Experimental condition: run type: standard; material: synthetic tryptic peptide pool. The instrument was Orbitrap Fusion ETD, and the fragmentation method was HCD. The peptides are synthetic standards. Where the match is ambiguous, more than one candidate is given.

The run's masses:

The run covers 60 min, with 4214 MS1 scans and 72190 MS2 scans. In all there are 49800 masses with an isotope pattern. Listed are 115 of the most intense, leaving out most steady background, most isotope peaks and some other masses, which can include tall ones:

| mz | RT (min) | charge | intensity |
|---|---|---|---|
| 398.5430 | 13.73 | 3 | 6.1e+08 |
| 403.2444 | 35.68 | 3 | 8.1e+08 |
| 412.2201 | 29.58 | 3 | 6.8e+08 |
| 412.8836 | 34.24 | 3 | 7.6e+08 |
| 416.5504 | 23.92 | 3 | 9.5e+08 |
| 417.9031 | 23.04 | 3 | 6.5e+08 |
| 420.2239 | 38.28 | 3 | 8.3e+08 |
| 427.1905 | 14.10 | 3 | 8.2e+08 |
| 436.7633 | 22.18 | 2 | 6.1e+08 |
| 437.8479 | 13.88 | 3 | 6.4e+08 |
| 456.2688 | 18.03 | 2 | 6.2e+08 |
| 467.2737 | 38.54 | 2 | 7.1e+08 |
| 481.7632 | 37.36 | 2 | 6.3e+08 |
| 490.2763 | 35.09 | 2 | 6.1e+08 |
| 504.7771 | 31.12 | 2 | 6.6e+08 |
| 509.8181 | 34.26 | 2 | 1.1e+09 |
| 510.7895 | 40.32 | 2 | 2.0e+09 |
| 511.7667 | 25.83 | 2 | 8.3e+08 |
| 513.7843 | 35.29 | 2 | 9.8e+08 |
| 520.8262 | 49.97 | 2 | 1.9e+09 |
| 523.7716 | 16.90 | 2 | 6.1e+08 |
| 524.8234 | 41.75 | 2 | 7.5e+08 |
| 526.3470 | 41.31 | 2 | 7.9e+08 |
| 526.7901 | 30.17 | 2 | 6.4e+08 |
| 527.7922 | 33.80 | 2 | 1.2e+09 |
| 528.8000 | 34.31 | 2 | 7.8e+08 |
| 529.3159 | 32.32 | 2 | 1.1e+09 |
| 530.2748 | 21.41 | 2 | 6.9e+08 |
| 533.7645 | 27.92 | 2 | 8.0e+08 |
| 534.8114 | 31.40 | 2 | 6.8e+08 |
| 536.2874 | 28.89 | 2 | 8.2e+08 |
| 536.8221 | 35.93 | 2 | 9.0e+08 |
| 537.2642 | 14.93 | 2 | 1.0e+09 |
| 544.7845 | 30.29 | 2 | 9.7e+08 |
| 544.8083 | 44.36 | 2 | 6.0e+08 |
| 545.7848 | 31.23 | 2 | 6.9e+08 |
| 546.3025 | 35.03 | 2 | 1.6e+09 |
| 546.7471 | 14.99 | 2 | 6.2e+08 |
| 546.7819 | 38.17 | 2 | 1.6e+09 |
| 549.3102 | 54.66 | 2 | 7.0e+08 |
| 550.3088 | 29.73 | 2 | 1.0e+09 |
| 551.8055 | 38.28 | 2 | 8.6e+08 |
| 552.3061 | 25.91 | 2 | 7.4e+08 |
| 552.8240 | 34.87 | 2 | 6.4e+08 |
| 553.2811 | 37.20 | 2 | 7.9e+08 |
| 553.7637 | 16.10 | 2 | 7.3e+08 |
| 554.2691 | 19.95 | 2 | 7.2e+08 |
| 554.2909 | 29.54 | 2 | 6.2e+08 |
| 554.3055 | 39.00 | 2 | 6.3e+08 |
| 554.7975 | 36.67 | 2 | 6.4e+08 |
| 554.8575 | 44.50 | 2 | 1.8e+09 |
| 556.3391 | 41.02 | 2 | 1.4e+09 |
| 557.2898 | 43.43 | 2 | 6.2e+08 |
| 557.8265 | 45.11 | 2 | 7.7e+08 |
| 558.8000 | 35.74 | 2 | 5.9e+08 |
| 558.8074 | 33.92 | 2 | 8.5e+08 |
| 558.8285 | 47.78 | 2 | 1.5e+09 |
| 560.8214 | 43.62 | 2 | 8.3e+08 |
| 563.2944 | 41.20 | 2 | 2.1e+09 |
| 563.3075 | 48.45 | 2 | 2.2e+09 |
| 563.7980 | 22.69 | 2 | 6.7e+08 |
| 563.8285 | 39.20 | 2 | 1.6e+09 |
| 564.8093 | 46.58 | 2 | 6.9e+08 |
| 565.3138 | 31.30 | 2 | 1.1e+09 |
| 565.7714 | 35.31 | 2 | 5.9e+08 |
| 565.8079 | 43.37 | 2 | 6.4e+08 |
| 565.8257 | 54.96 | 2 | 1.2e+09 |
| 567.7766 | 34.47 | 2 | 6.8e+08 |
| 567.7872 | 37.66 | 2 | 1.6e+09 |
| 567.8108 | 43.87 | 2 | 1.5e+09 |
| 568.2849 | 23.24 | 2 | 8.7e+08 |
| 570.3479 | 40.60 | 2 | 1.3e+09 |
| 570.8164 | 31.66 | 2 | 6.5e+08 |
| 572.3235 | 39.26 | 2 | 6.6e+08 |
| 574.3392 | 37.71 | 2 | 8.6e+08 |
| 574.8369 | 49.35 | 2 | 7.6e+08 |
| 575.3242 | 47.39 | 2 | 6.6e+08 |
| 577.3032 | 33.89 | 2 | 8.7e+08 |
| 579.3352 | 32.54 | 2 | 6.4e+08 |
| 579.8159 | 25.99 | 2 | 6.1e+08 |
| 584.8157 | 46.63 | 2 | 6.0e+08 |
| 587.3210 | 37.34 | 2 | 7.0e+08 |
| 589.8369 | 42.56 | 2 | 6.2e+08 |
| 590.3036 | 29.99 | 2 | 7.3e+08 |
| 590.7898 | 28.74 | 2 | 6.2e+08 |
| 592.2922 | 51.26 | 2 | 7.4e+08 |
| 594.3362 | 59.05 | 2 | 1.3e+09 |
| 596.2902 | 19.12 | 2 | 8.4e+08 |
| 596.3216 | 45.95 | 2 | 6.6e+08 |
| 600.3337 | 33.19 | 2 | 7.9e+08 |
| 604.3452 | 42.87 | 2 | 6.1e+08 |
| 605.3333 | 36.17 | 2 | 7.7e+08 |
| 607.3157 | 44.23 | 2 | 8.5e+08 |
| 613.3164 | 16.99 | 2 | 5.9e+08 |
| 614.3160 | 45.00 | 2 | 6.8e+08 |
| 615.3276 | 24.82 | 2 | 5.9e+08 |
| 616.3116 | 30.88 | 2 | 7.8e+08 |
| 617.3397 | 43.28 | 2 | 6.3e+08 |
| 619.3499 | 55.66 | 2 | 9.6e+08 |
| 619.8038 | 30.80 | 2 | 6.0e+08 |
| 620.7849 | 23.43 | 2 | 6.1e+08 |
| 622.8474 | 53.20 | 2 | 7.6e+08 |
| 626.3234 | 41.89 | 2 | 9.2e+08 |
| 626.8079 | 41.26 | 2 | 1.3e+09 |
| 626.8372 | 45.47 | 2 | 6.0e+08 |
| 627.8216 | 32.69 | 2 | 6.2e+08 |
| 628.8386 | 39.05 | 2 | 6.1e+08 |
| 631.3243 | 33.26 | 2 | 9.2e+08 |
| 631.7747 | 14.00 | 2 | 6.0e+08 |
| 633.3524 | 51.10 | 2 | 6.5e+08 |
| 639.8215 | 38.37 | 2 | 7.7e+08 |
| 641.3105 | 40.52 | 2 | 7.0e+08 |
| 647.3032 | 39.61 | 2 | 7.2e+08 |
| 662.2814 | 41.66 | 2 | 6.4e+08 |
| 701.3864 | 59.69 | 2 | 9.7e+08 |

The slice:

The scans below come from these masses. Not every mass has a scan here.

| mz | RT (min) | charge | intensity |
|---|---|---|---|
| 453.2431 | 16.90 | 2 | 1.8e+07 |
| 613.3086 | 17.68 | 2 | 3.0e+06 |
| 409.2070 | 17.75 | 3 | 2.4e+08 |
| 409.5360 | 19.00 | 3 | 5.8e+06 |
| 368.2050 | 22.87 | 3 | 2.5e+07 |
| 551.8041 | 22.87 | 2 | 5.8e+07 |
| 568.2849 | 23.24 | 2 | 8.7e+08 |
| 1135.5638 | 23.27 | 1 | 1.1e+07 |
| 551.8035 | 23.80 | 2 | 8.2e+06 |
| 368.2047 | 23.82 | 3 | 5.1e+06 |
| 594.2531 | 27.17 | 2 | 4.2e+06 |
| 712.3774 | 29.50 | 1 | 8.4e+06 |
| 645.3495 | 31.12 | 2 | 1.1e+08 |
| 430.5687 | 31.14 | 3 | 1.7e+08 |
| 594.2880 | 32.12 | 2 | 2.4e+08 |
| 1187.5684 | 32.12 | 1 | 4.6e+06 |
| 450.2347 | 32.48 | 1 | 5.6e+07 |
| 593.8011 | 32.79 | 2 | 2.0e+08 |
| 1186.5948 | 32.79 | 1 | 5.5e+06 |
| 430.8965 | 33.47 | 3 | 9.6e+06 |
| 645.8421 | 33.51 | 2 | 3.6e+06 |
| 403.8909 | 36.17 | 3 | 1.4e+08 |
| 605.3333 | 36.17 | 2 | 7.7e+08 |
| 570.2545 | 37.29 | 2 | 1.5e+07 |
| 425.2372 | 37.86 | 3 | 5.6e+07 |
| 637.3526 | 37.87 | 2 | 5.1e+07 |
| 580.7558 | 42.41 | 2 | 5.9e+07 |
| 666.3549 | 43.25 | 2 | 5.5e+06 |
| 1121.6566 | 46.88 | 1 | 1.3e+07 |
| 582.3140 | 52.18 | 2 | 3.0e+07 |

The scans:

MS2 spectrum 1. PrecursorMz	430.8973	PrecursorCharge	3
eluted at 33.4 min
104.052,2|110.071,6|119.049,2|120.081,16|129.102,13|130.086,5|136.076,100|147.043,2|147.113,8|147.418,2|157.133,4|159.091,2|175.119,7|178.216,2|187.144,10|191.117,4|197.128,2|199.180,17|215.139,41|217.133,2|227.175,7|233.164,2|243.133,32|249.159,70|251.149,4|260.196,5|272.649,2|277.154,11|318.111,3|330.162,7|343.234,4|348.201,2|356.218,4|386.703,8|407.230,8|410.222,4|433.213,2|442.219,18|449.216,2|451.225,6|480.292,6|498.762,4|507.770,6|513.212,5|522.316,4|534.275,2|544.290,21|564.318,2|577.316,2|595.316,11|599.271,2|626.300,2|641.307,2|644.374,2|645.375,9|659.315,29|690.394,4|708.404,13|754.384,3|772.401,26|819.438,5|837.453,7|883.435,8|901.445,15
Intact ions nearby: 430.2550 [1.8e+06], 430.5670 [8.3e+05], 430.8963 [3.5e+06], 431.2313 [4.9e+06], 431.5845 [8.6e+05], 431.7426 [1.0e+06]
Match: YIIELN[Deamidated]HM[Oxidation]IK
Confidence: secure
Fragment assignments: y1 +K 147.113, y2 +I 260.196, y3 +M[Oxidation] 407.230, y4 +H 544.290, y4++ 272.649, y5 +N[Deamidated] 659.315, y5++ 330.162, y6 +L 772.401, y6++ 386.703, y7 +E 901.445, y7++ 451.225, y8++ +I 507.770, b2 +YI 277.154, y1-H2O 129.102, y1-NH3 130.086, y3-CH4SO 343.234, y4-CH4SO 480.292, y5-CH4SO 595.316, y6-CH4SO 708.404, y7-CH4SO 837.453, y7-H2O 883.435, y7-H2O++ 442.219, y8-H2O++ 498.762, a2 249.159, int II-CO 199.180, int IE-CO 215.139, int II 227.175, int IE 243.133, int IIE 356.218, int LN[Deamidated]HM[Oxidation] 513.212, imm(M) 104.052, imm(H) 110.071, imm(Y) 136.076

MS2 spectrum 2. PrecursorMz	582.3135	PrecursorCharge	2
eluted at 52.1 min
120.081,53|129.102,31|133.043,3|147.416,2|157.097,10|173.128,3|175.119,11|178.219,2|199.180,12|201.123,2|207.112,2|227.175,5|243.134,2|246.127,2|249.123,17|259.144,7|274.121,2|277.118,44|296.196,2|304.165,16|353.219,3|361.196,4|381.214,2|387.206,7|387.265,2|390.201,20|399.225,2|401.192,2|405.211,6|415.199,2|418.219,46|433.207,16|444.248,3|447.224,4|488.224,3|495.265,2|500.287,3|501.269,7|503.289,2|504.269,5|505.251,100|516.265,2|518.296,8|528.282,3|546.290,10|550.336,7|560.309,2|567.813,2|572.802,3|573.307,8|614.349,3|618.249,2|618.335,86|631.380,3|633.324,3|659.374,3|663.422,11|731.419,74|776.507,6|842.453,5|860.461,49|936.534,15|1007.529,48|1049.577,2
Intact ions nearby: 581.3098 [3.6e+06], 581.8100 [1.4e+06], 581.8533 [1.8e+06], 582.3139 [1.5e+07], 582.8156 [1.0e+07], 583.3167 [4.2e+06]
Match: GVFELLSGWR
Confidence: secure
Fragment assignments: y1 +R 175.119, y2 +W 361.196, y3 +G 418.219, y4 +S 505.251, y5 +L 618.335, y6 +L 731.419, y7 +E 860.461, y8 +F 1007.529, y8++ 504.269, b2 +GV 157.097, b3 +F 304.165, b4 +E 433.207, b5 +L 546.290, b6 +L 659.374, y3-NH3 401.192, y4-NH3 488.224, y7-H2O 842.453, y8-H2O++ 495.265, b4-H2O 415.199, b5-H2O 528.282, a2 129.102, a4 405.211, a5 518.296, a6 631.380, p-H2O++ 573.307, int LS-CO 173.128, int LL-CO 199.180, int LS 201.123, int LL 227.175, int EL 243.134, int FE-CO 249.123, int FE 277.118, int FEL 390.201, int FELL 503.289, imm(F) 120.081

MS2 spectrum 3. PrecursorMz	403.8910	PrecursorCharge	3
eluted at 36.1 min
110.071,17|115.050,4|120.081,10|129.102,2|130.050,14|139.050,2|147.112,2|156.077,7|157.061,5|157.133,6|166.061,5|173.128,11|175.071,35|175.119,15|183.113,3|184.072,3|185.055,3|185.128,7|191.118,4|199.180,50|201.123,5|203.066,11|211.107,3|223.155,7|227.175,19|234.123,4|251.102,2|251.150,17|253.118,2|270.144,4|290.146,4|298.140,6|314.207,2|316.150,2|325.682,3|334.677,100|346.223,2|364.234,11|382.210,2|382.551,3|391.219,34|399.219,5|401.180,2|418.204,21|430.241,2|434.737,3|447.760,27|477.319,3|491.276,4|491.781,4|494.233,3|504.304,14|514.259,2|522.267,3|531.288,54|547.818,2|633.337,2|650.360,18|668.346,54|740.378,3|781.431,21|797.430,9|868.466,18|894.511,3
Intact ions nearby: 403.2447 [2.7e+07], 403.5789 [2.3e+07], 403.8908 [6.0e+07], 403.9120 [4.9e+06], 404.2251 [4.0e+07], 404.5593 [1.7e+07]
Match: DSLLIHLQDR
Confidence: secure
Fragment assignments: y1 +R 175.119, y2 +D 290.146, y3 +Q 418.204, y4 +L 531.288, y5 +H 668.346, y5++ 334.677, y6 +I 781.431, y6++ 391.219, y7 +L 894.511, y7++ 447.760, y8++ +L 504.304, y9++ +S 547.818, b2 +DS 203.066, b3 +L 316.150, y3-NH3 401.180, y4-NH3 514.259, y6-H2O++ 382.210, b2-H2O 185.055, b3-H2O 298.140, a2 175.071, int SL-CO 173.128, int SL-H2O 183.113, int LL-CO 199.180, int SL 201.123, int IH-CO 223.155, int LL 227.175, int IH 251.150, int SLL 314.207, int LIH 364.234, int LLIH 477.319, int HLQD 494.233, imm(H) 110.071

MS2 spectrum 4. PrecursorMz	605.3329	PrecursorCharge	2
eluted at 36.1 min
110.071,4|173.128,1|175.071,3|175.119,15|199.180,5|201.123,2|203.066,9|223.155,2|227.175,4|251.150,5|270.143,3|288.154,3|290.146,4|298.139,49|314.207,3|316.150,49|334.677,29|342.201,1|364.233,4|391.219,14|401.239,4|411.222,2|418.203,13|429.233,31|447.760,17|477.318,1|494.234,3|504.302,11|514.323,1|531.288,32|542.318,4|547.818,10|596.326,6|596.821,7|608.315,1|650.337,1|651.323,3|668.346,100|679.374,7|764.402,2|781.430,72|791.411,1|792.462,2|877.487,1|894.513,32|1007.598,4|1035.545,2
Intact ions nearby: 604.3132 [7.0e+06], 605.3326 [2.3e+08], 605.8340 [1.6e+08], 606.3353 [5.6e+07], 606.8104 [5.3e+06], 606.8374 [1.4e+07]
The same neutral mass as scan 3, in a different charge state and at about the same time. Shared peaks include that scan's y5, y5++, y6, y6++, y7, y7++, y8++ and y9++.
Match: DSLLIHLQDR
Confidence: secure
Fragment assignments: y1 +R 175.119, y2 +D 290.146, y3 +Q 418.203, y4 +L 531.288, y5 +H 668.346, y5++ 334.677, y6 +I 781.430, y6++ 391.219, y7 +L 894.513, y7++ 447.760, y8 +L 1007.598, y8++ 504.302, y9++ +S 547.818, b2 +DS 203.066, b3 +L 316.150, b4 +L 429.233, b5 +I 542.318, b6 +H 679.374, b7 +L 792.462, b9 +QD 1035.545, y5-H2O 650.337, y5-NH3 651.323, y6-NH3 764.402, y7-NH3 877.487, b3-H2O 298.139, b4-H2O 411.222, a2 175.071, a3 288.154, a4 401.239, a5 514.323, p-H2O++ 596.326, p-NH3++ 596.821, int SL-CO 173.128, int LL-CO 199.180, int SL 201.123, int IH-CO 223.155, int LL 227.175, int IH 251.150, int SLL 314.207, int LIH 364.233, int LLIH 477.318, int HLQD 494.234, imm(H) 110.071

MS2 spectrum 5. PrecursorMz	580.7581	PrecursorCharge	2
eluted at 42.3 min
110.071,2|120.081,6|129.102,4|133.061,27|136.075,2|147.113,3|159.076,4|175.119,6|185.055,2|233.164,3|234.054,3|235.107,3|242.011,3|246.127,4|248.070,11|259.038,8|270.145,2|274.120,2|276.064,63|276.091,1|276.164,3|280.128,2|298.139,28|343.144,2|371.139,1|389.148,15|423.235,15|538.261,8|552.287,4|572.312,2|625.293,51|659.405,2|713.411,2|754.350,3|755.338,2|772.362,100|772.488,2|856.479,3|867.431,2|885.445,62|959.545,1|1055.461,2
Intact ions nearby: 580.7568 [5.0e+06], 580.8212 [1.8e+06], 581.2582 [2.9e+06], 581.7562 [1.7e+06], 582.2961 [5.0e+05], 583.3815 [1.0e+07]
Match: no peptide assigned

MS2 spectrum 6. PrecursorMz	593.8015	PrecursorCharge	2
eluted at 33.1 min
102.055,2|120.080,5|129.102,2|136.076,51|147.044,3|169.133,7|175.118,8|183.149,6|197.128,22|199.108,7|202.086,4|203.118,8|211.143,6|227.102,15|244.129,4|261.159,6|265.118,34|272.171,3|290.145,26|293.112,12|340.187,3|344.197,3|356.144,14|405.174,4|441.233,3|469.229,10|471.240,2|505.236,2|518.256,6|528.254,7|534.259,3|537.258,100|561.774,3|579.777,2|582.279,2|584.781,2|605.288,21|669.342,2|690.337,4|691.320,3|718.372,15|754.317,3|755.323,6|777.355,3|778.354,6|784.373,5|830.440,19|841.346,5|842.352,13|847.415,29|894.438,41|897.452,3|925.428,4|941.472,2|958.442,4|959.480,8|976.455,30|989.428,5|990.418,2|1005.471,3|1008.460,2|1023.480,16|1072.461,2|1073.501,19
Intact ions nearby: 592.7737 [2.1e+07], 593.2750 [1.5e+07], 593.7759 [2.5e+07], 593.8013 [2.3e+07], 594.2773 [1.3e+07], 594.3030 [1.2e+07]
Match: IPEELSLDDR
Confidence: secure
Fragment assignments: y1 +R 175.118, y2 +D 290.145, y3 +D 405.174, y4 +L 518.256, y5 +S 605.288, y6 +L 718.372, y7 +E 847.415, y8 +E 976.455, y9 +P 1073.501, y9++ 537.258, b2 +IP 211.143, b3 +E 340.187, b4 +E 469.229, b6 +LS 669.342, b8 +LD 897.452, y8-H2O 958.442, y9-H2O++ 528.254, a2 183.149, a4 441.233, int PE-CO 199.108, int PE 227.102, int PEE 356.144, imm(E) 102.055

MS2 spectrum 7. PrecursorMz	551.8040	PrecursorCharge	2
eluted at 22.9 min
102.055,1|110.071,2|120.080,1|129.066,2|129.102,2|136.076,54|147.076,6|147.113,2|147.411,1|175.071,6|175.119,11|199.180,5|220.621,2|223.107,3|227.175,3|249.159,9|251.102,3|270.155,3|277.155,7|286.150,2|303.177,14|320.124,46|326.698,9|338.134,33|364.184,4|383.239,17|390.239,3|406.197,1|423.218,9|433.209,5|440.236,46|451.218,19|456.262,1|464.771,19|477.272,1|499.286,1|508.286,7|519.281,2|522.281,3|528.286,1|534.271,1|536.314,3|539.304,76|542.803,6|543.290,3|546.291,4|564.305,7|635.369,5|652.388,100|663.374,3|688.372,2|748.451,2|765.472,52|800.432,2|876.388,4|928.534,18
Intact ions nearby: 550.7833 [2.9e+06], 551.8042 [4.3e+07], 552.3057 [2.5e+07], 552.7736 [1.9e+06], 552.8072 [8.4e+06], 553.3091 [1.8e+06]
Match: SSYLLVHQR
Confidence: secure
Fragment assignments: y1 +R 175.119, y2 +Q 303.177, y3 +H 440.236, y4 +V 539.304, y4++ 270.155, y5 +L 652.388, y5++ 326.698, y6 +L 765.472, y6++ 383.239, y7 +Y 928.534, y7++ 464.771, y8++ +S 508.286, b2 +SS 175.071, b3 +Y 338.134, b4 +L 451.218, b5 +L 564.305, b6 +V 663.374, b7 +H 800.432, y2-NH3 286.150, y4-NH3 522.281, y6-NH3 748.451, y7-NH3++ 456.262, y8-H2O++ 499.286, b3-H2O 320.124, b4-H2O 433.209, b5-H2O 546.291, a2 147.076, a4 423.218, a5 536.314, a6 635.369, p-H2O++ 542.803, p-NH3++ 543.290, int LL-CO 199.180, int SY-CO 223.107, int LL 227.175, int YL-CO 249.159, int SY 251.102, int YL 277.155, int SYL 364.184, int YLL 390.239, int SYLL 477.272, imm(H) 110.071, imm(Y) 136.076

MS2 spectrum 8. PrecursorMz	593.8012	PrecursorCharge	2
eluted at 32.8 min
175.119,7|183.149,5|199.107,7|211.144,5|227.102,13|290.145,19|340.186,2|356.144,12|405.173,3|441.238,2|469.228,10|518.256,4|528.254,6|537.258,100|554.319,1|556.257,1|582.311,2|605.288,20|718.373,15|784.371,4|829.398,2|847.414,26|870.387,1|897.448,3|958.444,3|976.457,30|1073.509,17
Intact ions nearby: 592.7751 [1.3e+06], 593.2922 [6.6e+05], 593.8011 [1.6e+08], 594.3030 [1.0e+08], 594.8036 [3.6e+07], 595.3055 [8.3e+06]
Same precursor as scan 6 and at about the same time. Recurring here: scan 6's y3, y4, y5, y6, y7, y8, y9 and y9++.
Match: IPEELSLDDR
Confidence: secure
Fragment assignments: y1 +R 175.119, y2 +D 290.145, y3 +D 405.173, y4 +L 518.256, y5 +S 605.288, y6 +L 718.373, y7 +E 847.414, y8 +E 976.457, y9 +P 1073.509, y9++ 537.258, b2 +IP 211.144, b3 +E 340.186, b4 +E 469.228, b5 +L 582.311, b8 +SLD 897.448, y7-H2O 829.398, y8-H2O 958.444, y9-H2O++ 528.254, a2 183.149, a4 441.238, a5 554.319, int PE-CO 199.107, int PE 227.102, int PEE 356.144, int PEELS 556.257

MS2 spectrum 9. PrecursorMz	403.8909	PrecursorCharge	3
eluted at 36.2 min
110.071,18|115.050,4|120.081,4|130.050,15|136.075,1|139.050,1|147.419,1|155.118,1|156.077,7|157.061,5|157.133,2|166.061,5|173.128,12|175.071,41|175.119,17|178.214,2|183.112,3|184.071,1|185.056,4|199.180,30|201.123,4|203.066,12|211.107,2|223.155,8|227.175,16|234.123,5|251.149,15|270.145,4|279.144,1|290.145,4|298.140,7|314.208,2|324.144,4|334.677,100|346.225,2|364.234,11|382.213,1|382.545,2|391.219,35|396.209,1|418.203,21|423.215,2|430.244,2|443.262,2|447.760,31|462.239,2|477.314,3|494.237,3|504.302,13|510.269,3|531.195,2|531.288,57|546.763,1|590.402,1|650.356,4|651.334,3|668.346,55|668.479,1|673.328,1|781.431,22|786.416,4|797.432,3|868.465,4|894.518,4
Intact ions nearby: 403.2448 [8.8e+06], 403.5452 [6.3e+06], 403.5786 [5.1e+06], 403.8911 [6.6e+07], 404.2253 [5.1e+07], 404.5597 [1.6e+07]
The same precursor as scan 3 and at about the same time. Shared peaks include that scan's y4, y5, y5++, y6, y6++, y7, y7++ and y8++.
Match: DSLLIHLQDR
Confidence: secure
Fragment assignments: y1 +R 175.119, y2 +D 290.145, y3 +Q 418.203, y4 +L 531.288, y5 +H 668.346, y5++ 334.677, y6 +I 781.431, y6++ 391.219, y7 +L 894.518, y7++ 447.760, y8++ +L 504.302, b2 +DS 203.066, y6-H2O++ 382.213, b2-H2O 185.056, b3-H2O 298.140, a2 175.071, int SL-CO 173.128, int SL-H2O 183.112, int LL-CO 199.180, int SL 201.123, int IH-CO 223.155, int LL 227.175, int IH 251.149, int SLL 314.208, int LIH 364.234, int LLIH 477.314, int HLQD 494.237, imm(H) 110.071

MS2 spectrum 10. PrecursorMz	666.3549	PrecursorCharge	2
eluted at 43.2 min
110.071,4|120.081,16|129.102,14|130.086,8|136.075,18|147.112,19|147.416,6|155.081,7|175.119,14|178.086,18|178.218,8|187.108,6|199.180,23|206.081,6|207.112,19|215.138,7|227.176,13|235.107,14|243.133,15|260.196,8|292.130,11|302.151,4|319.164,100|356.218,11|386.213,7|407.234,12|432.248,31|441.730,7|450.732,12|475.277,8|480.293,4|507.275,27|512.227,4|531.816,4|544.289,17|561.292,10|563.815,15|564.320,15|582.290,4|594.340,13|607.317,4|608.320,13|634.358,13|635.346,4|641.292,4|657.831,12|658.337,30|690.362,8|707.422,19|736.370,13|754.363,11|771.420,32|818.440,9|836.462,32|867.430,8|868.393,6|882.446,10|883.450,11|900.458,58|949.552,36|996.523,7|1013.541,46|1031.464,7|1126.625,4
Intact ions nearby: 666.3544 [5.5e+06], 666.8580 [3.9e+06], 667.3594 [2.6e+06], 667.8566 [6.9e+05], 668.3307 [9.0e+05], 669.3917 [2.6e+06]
Compared with scan 1, this peptide measures about 41.03 Da heavier. Shared peaks include that scan's y1, y2, y3 and y4.
Match: [Acetyl]-YIIELNHM[Oxidation]IK
Confidence: probable
Fragment assignments: y1 +K 147.112, y2 +I 260.196, y3 +M[Oxidation] 407.234, y4 +H 544.289, y5 +N 658.337, y6 +L 771.420, y6++ 386.213, y7 +E 900.458, y7++ 450.732, y8 +I 1013.541, y8++ 507.275, y9 +I 1126.625, y9++ 563.815, b1 +[Acetyl]-Y 206.081, b2 +I 319.164, b3 +I 432.248, b4 +E 561.292, y1-H2O 129.102, y1-NH3 130.086, y4-CH4SO 480.293, y5-CH4SO 594.340, y6-CH4SO 707.422, y7-CH4SO 836.462, y7-H2O 882.446, y7-H2O++ 441.730, y8-CH4SO 949.552, y8-NH3 996.523, y8-CH4SO++ 475.277, y9-CH4SO++ 531.816, a1 178.086, p-CH4SO++ 634.358, int II-CO 199.180, int IE-CO 215.138, int II 227.176, int IE 243.133, int IIE 356.218, int LNHM[Oxidation] 512.227, imm(H) 110.071, imm(Y) 136.075, y9++ 13C 564.320, y7-H2O 13C 883.450

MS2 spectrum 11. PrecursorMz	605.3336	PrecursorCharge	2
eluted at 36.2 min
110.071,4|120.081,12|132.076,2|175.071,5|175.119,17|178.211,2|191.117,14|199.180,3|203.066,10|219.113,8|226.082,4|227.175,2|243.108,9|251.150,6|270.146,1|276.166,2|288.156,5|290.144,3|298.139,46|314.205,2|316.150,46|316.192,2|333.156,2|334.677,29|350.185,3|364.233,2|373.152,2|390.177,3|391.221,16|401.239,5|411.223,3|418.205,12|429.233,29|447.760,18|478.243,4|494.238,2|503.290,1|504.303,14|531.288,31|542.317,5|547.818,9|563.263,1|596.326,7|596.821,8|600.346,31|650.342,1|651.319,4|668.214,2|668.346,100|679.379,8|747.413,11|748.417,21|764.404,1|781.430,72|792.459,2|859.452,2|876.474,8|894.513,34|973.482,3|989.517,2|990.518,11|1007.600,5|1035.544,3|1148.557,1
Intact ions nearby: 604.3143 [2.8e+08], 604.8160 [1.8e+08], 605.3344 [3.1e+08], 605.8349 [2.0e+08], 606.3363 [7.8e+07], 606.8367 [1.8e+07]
Same precursor as scan 4 and at about the same time. The peaks in common include that scan's y5++, y6, y6++, y7, y7++, y8, y8++ and y9++.
Match: DSLLIHLQDR
Confidence: secure
Fragment assignments: y1 +R 175.119, y2 +D 290.144, y3 +Q 418.205, y4 +L 531.288, y5 +H 668.346, y5++ 334.677, y6 +I 781.430, y6++ 391.221, y7 +L 894.513, y7++ 447.760, y8 +L 1007.600, y8++ 504.303, y9++ +S 547.818, b2 +DS 203.066, b3 +L 316.150, b4 +L 429.233, b5 +I 542.317, b6 +H 679.379, b7 +L 792.459, b9 +QD 1035.544, y5-H2O 650.342, y5-NH3 651.319, y6-NH3 764.404, b3-H2O 298.139, b4-H2O 411.223, a2 175.071, a3 288.156, a4 401.239, p-H2O++ 596.326, p-NH3++ 596.821, int LL-CO 199.180, int LL 227.175, int IH 251.150, int SLL 314.205, int LIH 364.233, int HLQD 494.238, imm(H) 110.071
Probable second peptide in the scan: AFNQFPNLTR (2+, m/z 604.31): b2 219.113, y2 276.166, b3 333.156, y4 503.290, y5 600.346, y6 747.413, y8 989.517

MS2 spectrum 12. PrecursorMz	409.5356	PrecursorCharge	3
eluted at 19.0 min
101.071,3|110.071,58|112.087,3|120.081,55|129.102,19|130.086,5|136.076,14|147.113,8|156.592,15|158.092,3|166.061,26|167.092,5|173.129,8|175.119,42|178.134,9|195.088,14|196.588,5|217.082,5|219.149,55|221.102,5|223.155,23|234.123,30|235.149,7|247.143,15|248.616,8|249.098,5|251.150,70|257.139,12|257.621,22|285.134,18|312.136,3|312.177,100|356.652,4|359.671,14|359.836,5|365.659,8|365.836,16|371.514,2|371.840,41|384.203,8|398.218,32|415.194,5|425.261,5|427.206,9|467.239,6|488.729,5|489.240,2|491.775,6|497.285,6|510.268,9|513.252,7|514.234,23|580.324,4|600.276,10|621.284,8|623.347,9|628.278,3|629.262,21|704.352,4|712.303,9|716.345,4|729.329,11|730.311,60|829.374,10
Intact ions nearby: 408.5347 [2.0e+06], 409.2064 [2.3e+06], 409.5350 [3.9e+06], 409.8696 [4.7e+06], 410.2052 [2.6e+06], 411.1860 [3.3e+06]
Match: LHFVTDSN[Deamidated]HR
Confidence: secure
Fragment assignments: y1 +R 175.119, y2 +H 312.177, y2++ 156.592, y3 +N[Deamidated] 427.206, y4 +S 514.234, y4++ 257.621, y5 +D 629.262, y6 +T 730.311, y6++ 365.659, y7 +V 829.374, y7++ 415.194, y8++ +F 488.729, y9+++ +H 371.840, b2 +LH 251.150, b3 +F 398.218, b4 +V 497.285, y1-NH3 158.092, y4-H2O++ 248.616, y6-H2O 712.303, y6-H2O++ 356.652, b5-H2O 580.324, a2 223.155, int TD 217.082, int FV-CO 219.149, int FV 247.143, int HF-CO 257.139, int HF 285.134, int HFV 384.203, imm(H) 110.071, imm(R-NH3) 112.087, imm(F) 120.081, y8++ 13C 489.240

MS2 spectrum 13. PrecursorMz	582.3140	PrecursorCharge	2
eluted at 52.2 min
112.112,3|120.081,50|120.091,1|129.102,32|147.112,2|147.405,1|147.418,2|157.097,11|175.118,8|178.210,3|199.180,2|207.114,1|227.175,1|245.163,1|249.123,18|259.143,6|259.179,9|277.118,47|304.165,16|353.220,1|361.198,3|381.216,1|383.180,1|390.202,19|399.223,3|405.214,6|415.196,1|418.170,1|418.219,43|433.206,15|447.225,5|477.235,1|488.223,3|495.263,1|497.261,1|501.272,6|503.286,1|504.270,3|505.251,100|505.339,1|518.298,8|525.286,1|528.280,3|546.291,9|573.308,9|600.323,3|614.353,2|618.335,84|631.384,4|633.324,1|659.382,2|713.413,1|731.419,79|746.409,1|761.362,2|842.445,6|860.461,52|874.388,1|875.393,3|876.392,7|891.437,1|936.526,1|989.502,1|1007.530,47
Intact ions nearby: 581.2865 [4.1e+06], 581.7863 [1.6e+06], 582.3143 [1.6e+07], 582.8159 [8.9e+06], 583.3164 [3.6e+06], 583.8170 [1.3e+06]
The same precursor as scan 2 and at about the same time. Shared peaks include that scan's y2, y3, y4, y5, y6, y7, y8 and y8++.
Match: GVFELLSGWR
Confidence: secure
Fragment assignments: y1 +R 175.118, y2 +W 361.198, y3 +G 418.219, y4 +S 505.251, y5 +L 618.335, y6 +L 731.419, y7 +E 860.461, y8 +F 1007.530, y8++ 504.270, b2 +GV 157.097, b3 +F 304.165, b4 +E 433.206, b5 +L 546.291, b6 +L 659.382, b7 +S 746.409, b9 +GW 989.502, y4-NH3 488.223, y5-H2O 600.323, y6-H2O 713.413, y7-H2O 842.445, y8-H2O++ 495.263, b4-H2O 415.196, b5-H2O 528.280, a2 129.102, a4 405.214, a5 518.298, a6 631.384, p-H2O++ 573.308, int LL-CO 199.180, int LL 227.175, int FE-CO 249.123, int FE 277.118, int FEL 390.202, int FELL 503.286, imm(F) 120.081

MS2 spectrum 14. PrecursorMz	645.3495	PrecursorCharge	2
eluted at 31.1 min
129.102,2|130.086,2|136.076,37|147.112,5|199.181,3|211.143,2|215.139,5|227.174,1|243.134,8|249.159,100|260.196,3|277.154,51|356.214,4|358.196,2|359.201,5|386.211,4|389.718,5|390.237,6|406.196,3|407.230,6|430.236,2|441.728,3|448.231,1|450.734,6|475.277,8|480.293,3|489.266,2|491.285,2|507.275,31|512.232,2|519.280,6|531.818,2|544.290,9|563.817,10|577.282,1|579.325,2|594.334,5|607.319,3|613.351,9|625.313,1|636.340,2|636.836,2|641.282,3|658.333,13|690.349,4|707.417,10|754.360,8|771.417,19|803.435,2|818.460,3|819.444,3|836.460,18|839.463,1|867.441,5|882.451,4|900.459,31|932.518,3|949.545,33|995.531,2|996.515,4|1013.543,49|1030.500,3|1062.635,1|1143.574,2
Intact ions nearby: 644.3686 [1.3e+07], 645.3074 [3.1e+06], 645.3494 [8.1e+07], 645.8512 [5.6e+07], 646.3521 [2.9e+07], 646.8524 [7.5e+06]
Relative to scan 1, this peptide measures about 0.99 Da lighter. Shared peaks include scan 1's b2, y1, y2, y3 and y4. Moved by the same mass, divided by the ion's charge: scan 1's y5 to 658.333, y6 to 771.417, y6++ to 386.211, y7 to 900.459, y7++ to 450.734.
Match: YIIELNHM[Oxidation]IK
Confidence: secure
Fragment assignments: y1 +K 147.112, y2 +I 260.196, y3 +M[Oxidation] 407.230, y4 +H 544.290, y5 +N 658.333, y6 +L 771.417, y6++ 386.211, y7 +E 900.459, y7++ 450.734, y8 +I 1013.543, y8++ 507.275, y9++ +I 563.817, b2 +YI 277.154, b3 +I 390.237, b4 +E 519.280, b8 1030.500, b9 +I 1143.574, y1-H2O 129.102, y1-NH3 130.086, y4-CH4SO 480.293, y5-CH4SO 594.334, y6-CH4SO 707.417, y7-CH4SO 836.460, y7-H2O 882.451, y7-H2O++ 441.728, y8-CH4SO 949.545, y8-H2O 995.531, y8-NH3 996.515, y8-CH4SO++ 475.277, y9-CH4SO 1062.635, y9-CH4SO++ 531.818, a2 249.159, a4 491.285, p-CH4SO++ 613.351, p-H2O++ 636.340, p-NH3++ 636.836, int II-CO 199.181, int IE-CO 215.139, int II 227.174, int IE 243.134, int IIE 356.214, int LNHM[Oxidation] 512.232, imm(Y) 136.076

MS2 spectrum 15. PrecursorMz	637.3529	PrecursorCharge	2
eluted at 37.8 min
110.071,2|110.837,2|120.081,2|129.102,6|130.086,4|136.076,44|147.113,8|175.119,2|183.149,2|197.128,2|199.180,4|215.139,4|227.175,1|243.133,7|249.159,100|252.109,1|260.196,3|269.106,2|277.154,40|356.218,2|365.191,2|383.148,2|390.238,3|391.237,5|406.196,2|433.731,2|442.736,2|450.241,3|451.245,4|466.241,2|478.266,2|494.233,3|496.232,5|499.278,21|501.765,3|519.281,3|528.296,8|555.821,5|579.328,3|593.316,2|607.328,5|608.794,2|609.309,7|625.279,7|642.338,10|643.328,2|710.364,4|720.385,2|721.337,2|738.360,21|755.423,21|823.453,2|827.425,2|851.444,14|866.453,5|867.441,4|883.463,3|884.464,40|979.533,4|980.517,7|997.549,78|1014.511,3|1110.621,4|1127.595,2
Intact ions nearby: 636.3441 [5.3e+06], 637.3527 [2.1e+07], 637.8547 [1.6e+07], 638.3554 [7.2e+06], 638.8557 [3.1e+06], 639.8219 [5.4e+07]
Relative to scan 14, this peptide measures about 15.99 Da lighter. Shared peaks include scan 14's b2, b3, b4, y1 and y2. Shifted by that mass: that scan's b8 to 1014.511, b9 to 1127.595, y3 to 391.237, y4 to 528.296, y5 to 642.338.
Match: YIIELNHMIK
Confidence: secure
Fragment assignments: y1 +K 147.113, y2 +I 260.196, y3 +M 391.237, y4 +H 528.296, y5 +N 642.338, y6 +L 755.423, y7 +E 884.464, y7++ 442.736, y8 +I 997.549, y8++ 499.278, y9++ +I 555.821, b2 +YI 277.154, b3 +I 390.238, b4 +E 519.281, b7 +LNH 883.463, b8 +M 1014.511, b9 +I 1127.595, y1-H2O 129.102, y1-NH3 130.086, y7-NH3 867.441, y8-H2O 979.533, y8-NH3 980.517, a2 249.159, int II-CO 199.180, int IE-CO 215.139, int II 227.175, int IE 243.133, int NH 252.109, int HM 269.106, int IIE 356.218, int LNH 365.191, int NHM 383.148, int ELNH 494.233, int LNHM 496.232, imm(H) 110.071, imm(Y) 136.076

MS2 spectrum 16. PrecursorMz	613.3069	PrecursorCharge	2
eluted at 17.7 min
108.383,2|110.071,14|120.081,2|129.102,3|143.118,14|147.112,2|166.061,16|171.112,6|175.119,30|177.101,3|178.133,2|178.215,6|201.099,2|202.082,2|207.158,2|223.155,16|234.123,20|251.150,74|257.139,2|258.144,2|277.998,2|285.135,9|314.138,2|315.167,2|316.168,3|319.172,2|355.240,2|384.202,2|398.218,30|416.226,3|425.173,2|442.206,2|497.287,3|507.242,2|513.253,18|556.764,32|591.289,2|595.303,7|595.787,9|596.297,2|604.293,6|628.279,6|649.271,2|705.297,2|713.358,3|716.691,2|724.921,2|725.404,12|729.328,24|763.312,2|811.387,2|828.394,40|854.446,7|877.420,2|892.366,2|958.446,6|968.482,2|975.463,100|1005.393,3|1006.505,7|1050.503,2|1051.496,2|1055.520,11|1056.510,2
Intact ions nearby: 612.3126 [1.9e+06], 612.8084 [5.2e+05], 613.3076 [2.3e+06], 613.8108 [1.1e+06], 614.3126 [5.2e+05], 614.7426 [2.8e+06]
Against scan 12, the neutral mass is about 0.99 Da lighter. The peaks in common include that scan's b2, b3, b4 and y1. Moved by the same mass: scan 12's y4 to 513.253, y5 to 628.279, y6 to 729.328, y7 to 828.394.
Match: LHFVTDSNHR
Confidence: secure
Fragment assignments: y1 +R 175.119, y4 +SNH 513.253, y5 +D 628.279, y6 +T 729.328, y7 +V 828.394, y8 +F 975.463, y9++ +H 556.764, b2 +LH 251.150, b3 +F 398.218, b4 +V 497.287, b6 +TD 713.358, b9 +SNH 1051.496, a2 223.155, int SN 202.082, int HF-CO 257.139, int HF 285.135, int HFV 384.202, imm(H) 110.071, imm(F) 120.081

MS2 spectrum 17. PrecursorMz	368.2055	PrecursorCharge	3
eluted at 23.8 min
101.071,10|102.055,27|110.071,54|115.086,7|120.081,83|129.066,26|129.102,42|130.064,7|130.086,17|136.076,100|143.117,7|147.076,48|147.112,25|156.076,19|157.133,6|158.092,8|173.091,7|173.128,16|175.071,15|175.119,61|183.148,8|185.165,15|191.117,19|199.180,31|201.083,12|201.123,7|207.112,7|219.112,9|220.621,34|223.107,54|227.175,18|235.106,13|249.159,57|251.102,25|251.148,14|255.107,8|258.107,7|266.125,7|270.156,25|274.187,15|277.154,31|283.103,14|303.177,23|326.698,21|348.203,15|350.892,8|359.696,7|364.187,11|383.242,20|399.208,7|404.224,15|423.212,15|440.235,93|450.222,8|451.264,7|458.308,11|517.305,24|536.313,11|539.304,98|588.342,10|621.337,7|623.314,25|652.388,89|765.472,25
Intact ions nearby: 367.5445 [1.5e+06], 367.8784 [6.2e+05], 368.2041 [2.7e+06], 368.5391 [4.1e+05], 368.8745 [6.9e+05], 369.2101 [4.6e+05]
Same neutral mass as scan 7, in a different charge state. Shared peaks include scan 7's y2, y3, y4, y4++, y5, y5++, y6 and y6++.
Match: SSYLLVHQR
Confidence: secure
Fragment assignments: y1 +R 175.119, y2 +Q 303.177, y3 +H 440.235, y3++ 220.621, y4 +V 539.304, y4++ 270.156, y5 +L 652.388, y5++ 326.698, y6 +L 765.472, y6++ 383.242, b2 +SS 175.071, y1-NH3 158.092, y3-NH3 423.212, a2 147.076, int LL-CO 199.180, int SY-CO 223.107, int LL 227.175, int YL-CO 249.159, int SY 251.102, int HQ 266.125, int YL 277.154, int SYL 364.187, imm(Q) 101.071, imm(H) 110.071, imm(Y) 136.076

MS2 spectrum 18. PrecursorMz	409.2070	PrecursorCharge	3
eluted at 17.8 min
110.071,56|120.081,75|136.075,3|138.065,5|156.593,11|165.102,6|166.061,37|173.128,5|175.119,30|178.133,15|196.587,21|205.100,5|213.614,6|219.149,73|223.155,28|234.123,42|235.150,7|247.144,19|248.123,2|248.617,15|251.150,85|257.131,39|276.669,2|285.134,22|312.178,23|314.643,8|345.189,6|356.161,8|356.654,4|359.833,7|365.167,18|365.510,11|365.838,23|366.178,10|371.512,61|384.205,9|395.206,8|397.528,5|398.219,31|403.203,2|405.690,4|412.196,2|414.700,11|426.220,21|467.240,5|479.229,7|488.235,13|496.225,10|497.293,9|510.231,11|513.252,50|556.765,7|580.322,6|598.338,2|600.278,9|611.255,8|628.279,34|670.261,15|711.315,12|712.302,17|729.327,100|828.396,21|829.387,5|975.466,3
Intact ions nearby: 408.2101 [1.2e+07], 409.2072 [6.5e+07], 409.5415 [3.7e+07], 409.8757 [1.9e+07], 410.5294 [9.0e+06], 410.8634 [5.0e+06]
Same neutral mass as scan 16, in a different charge state and at about the same time. Recurring here: scan 16's b3, y1, y4, y5, y6, y7, y8 and y9++.
Match: LHFVTDSNHR
Confidence: secure
Fragment assignments: y1 +R 175.119, y2 +H 312.178, y2++ 156.593, y3 +N 426.220, y3++ 213.614, y4 +S 513.252, y4++ 257.131, y5 +D 628.279, y5++ 314.643, y6 +T 729.327, y6++ 365.167, y7 +V 828.396, y7++ 414.700, y8 +F 975.466, y8++ 488.235, y9++ +H 556.765, y9+++ 371.512, b2 +LH 251.150, b3 +F 398.219, b5 +VT 598.338, y3-NH3++ 205.100, y4-NH3 496.225, y4-H2O++ 248.123, y4-NH3++ 248.617, y5-NH3 611.255, y6-H2O 711.315, y6-NH3 712.302, y6-H2O++ 356.161, y6-NH3++ 356.654, y8-H2O++ 479.229, b5-H2O 580.322, a2 223.155, p-H2O+++ 403.203, int FV-CO 219.149, int FV 247.144, int HF 285.134, int HFV 384.205, imm(H) 110.071, imm(F) 120.081, y7 13C 829.387

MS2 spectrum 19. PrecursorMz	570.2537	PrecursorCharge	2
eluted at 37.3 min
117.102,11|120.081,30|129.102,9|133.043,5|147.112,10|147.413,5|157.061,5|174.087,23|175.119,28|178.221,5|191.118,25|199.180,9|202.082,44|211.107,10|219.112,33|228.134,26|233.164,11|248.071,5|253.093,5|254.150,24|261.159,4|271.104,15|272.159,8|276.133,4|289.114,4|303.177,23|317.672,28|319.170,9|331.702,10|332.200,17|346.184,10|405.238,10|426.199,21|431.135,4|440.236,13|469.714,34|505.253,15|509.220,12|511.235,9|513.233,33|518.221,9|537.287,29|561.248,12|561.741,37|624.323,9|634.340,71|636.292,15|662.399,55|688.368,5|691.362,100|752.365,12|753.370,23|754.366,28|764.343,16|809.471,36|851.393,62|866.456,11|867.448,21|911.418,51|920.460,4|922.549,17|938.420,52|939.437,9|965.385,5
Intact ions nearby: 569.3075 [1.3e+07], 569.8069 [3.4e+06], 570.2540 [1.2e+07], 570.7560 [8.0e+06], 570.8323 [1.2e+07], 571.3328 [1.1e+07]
Match: NSSC[Carbamidomethyl]GPPHQR
Confidence: secure
Fragment assignments: y1 +R 175.119, y2 +Q 303.177, y3 +H 440.236, y4 +P 537.287, y5 +P 634.340, y5++ 317.672, y6 +G 691.362, y6++ 346.184, y7 +C[Carbamidomethyl] 851.393, y7++ 426.199, y8 +S 938.420, y8++ 469.714, y9++ +S 513.233, b2 +NS 202.082, b3 +S 289.114, b9 965.385, b3-H2O 271.104, b4-H2O 431.135, a2 174.087, p-H2O++ 561.248, p-NH3++ 561.741, int SC[Carbamidomethyl] 248.071, imm(C(cam)) 133.043, y8 13C 939.437

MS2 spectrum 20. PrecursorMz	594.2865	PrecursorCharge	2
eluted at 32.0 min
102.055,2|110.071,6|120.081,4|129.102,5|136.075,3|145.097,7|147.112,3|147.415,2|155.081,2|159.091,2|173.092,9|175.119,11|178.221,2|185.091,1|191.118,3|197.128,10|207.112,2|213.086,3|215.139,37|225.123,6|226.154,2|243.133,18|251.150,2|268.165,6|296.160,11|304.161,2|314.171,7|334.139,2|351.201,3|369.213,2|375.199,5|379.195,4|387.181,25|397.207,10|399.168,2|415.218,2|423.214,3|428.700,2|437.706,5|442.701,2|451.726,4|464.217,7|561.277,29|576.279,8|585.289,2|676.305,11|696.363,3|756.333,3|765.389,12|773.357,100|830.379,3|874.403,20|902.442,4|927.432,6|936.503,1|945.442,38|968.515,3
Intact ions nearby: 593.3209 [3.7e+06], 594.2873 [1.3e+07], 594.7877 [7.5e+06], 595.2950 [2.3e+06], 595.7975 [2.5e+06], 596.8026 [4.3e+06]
Match: ELATPDWAER
Confidence: secure
Fragment assignments: y1 +R 175.119, y2 +E 304.161, y3 +A 375.199, y4 +W 561.277, y5 +D 676.305, y6 +P 773.357, y6++ 387.181, y7 +T 874.403, y7++ 437.706, y8 +A 945.442, b2 +EL 243.133, b3 +A 314.171, b4 +T 415.218, y6-NH3 756.333, y7-H2O++ 428.700, y8-H2O 927.432, y8-H2O++ 464.217, b2-H2O 225.123, b3-H2O 296.160, b4-H2O 397.207, a1 102.055, a2 215.139, int AT-CO 145.097, int AT-H2O 155.081, int AT 173.092, int PD-CO 185.091, int PD 213.086, int PDW 399.168, imm(W) 159.091

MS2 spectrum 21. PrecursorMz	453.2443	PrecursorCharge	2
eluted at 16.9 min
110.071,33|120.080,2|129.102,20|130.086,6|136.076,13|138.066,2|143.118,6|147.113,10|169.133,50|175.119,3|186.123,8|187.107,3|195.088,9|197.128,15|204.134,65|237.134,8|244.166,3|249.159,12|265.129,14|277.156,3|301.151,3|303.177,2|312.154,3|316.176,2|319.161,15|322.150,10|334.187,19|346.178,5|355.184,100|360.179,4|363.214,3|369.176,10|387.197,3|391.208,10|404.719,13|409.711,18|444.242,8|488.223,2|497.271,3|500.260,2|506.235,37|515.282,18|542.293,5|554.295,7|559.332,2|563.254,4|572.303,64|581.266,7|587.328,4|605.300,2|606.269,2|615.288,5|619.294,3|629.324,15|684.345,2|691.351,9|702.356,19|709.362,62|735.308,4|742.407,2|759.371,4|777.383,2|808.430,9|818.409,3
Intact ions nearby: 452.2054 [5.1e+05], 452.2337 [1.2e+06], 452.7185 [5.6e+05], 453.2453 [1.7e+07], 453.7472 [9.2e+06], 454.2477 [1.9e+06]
Match: PVHGPVDGK
Confidence: secure
Fragment assignments: y1 +K 147.113, y2 +G 204.134, y3 +D 319.161, y5 +PV 515.282, y6 +G 572.303, y7 +H 709.362, y7++ 355.184, y8 +V 808.430, y8++ 404.719, b2 +PV 197.128, b3 +H 334.187, b4 +G 391.208, b6 +PV 587.328, b7 +D 702.356, b8 +G 759.371, y1-H2O 129.102, y1-NH3 130.086, y2-H2O 186.123, y2-NH3 187.107, y3-H2O 301.151, y5-H2O 497.271, y6-H2O 554.295, y7-H2O 691.351, y7-H2O++ 346.178, b3-H2O 316.176, b7-H2O 684.345, a2 169.133, a4 363.214, a6 559.332, p-H2O++ 444.242, int HG 195.088, int VH 237.134, int PVD 312.154, int GPVD 369.176, imm(H) 110.071

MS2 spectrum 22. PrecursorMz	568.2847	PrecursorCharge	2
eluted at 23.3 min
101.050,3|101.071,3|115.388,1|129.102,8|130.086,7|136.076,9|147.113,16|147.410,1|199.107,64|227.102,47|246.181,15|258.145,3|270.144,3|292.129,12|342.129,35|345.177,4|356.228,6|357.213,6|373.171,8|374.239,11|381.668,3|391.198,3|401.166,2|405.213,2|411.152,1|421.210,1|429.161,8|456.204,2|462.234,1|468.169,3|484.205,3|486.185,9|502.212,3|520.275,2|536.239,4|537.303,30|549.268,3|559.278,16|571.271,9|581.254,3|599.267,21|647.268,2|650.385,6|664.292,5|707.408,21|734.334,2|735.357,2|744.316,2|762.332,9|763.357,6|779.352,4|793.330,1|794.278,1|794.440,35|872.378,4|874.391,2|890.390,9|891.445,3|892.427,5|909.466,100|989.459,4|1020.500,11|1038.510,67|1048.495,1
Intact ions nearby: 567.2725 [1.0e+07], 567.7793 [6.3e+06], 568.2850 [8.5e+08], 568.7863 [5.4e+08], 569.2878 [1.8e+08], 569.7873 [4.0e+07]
Match: PEDSGIYQVK
Confidence: secure
Fragment assignments: y1 +K 147.113, y2 +V 246.181, y3 +Q 374.239, y4 +Y 537.303, y5 +I 650.385, y6 +G 707.408, y7 +S 794.440, y8 +D 909.466, y9 +E 1038.510, b2 +PE 227.102, b3 +D 342.129, b4 +S 429.161, b5 +G 486.185, b6 +I 599.267, b7 +Y 762.332, b8 +Q 890.390, b9 +V 989.459, y1-H2O 129.102, y1-NH3 130.086, y3-H2O 356.228, y3-NH3 357.213, y4-NH3 520.275, y9-H2O 1020.500, b4-H2O 411.152, b5-H2O 468.169, b6-H2O 581.254, b7-H2O 744.316, b8-H2O 872.378, a2 199.107, a4 401.166, a6 571.271, a7 734.334, p-H2O++ 559.278, int SGI 258.145, int YQ 292.129, int DSGI 373.171, int YQV 391.198, int IYQ 405.213, int SGIY 421.210, int GIYQ 462.234, imm(Q) 101.071, imm(Y) 136.076

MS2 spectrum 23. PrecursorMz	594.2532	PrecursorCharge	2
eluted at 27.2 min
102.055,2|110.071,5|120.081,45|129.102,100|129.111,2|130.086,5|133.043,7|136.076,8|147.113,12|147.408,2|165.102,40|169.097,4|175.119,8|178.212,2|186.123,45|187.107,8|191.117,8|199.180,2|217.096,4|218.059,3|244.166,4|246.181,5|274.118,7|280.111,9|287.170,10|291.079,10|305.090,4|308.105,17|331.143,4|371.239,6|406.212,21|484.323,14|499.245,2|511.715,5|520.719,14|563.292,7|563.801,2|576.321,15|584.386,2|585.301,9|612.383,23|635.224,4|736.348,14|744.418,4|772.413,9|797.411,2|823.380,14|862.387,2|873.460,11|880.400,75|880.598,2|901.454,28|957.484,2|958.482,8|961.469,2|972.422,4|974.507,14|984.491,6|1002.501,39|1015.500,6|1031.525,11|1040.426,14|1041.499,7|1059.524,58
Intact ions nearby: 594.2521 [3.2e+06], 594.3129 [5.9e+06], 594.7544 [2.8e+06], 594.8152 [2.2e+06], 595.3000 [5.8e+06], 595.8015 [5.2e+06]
Match: FC[Carbamidomethyl]GSC[Carbamidomethyl]GIC[Carbamidomethyl]VK
Confidence: secure
Fragment assignments: y1 +K 147.113, y2 +V 246.181, y3 +C[Carbamidomethyl] 406.212, y5 +GI 576.321, y6 +C[Carbamidomethyl] 736.348, y7 +S 823.380, y8 +G 880.400, y9 +C[Carbamidomethyl] 1040.426, y9++ 520.719, b2 +FC[Carbamidomethyl] 308.105, y1-H2O 129.102, y1-NH3 130.086, y8-H2O 862.387, y9-H2O++ 511.715, a2 280.111, int C[Carbamidomethyl]GS 305.090, int C[Carbamidomethyl]GI 331.143, imm(F) 120.081, imm(C(cam)) 133.043

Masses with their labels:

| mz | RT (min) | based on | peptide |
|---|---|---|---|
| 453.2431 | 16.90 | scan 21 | PVHGPVDGK |
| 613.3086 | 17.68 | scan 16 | LHFVTDSNHR |
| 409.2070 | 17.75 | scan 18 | LHFVTDSNHR |
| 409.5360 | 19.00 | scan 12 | LHFVTDSN[Deamidated]HR |
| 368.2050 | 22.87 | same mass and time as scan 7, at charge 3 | SSYLLVHQR |
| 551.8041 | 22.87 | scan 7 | SSYLLVHQR |
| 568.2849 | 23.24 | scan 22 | PEDSGIYQVK |
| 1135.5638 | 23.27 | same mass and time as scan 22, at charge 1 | PEDSGIYQVK |
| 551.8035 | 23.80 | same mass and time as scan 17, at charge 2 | SSYLLVHQR |
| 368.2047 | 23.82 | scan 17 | SSYLLVHQR |
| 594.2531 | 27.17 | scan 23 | FC[Carbamidomethyl]GSC[Carbamidomethyl]GIC[Carbamidomethyl]VK |
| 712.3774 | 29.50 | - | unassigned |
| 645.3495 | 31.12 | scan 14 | YIIELNHM[Oxidation]IK |
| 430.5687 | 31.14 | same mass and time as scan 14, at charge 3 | YIIELNHM[Oxidation]IK |
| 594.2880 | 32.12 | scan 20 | ELATPDWAER |
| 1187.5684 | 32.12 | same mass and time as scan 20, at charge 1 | ELATPDWAER |
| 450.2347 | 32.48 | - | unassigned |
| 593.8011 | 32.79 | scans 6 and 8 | IPEELSLDDR |
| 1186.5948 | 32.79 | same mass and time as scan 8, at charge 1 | IPEELSLDDR |
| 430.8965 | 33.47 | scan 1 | YIIELN[Deamidated]HM[Oxidation]IK |
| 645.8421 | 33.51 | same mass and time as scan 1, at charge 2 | YIIELN[Deamidated]HM[Oxidation]IK |
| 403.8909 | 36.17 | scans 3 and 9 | DSLLIHLQDR |
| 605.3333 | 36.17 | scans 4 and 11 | DSLLIHLQDR |
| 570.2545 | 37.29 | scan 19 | NSSC[Carbamidomethyl]GPPHQR |
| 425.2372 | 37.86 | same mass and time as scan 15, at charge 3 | YIIELNHMIK |
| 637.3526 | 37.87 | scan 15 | YIIELNHMIK |
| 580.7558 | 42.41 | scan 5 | unassigned |
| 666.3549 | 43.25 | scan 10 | [Acetyl]-YIIELNHM[Oxidation]IK |
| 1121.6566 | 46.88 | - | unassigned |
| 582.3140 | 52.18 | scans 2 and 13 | GVFELLSGWR |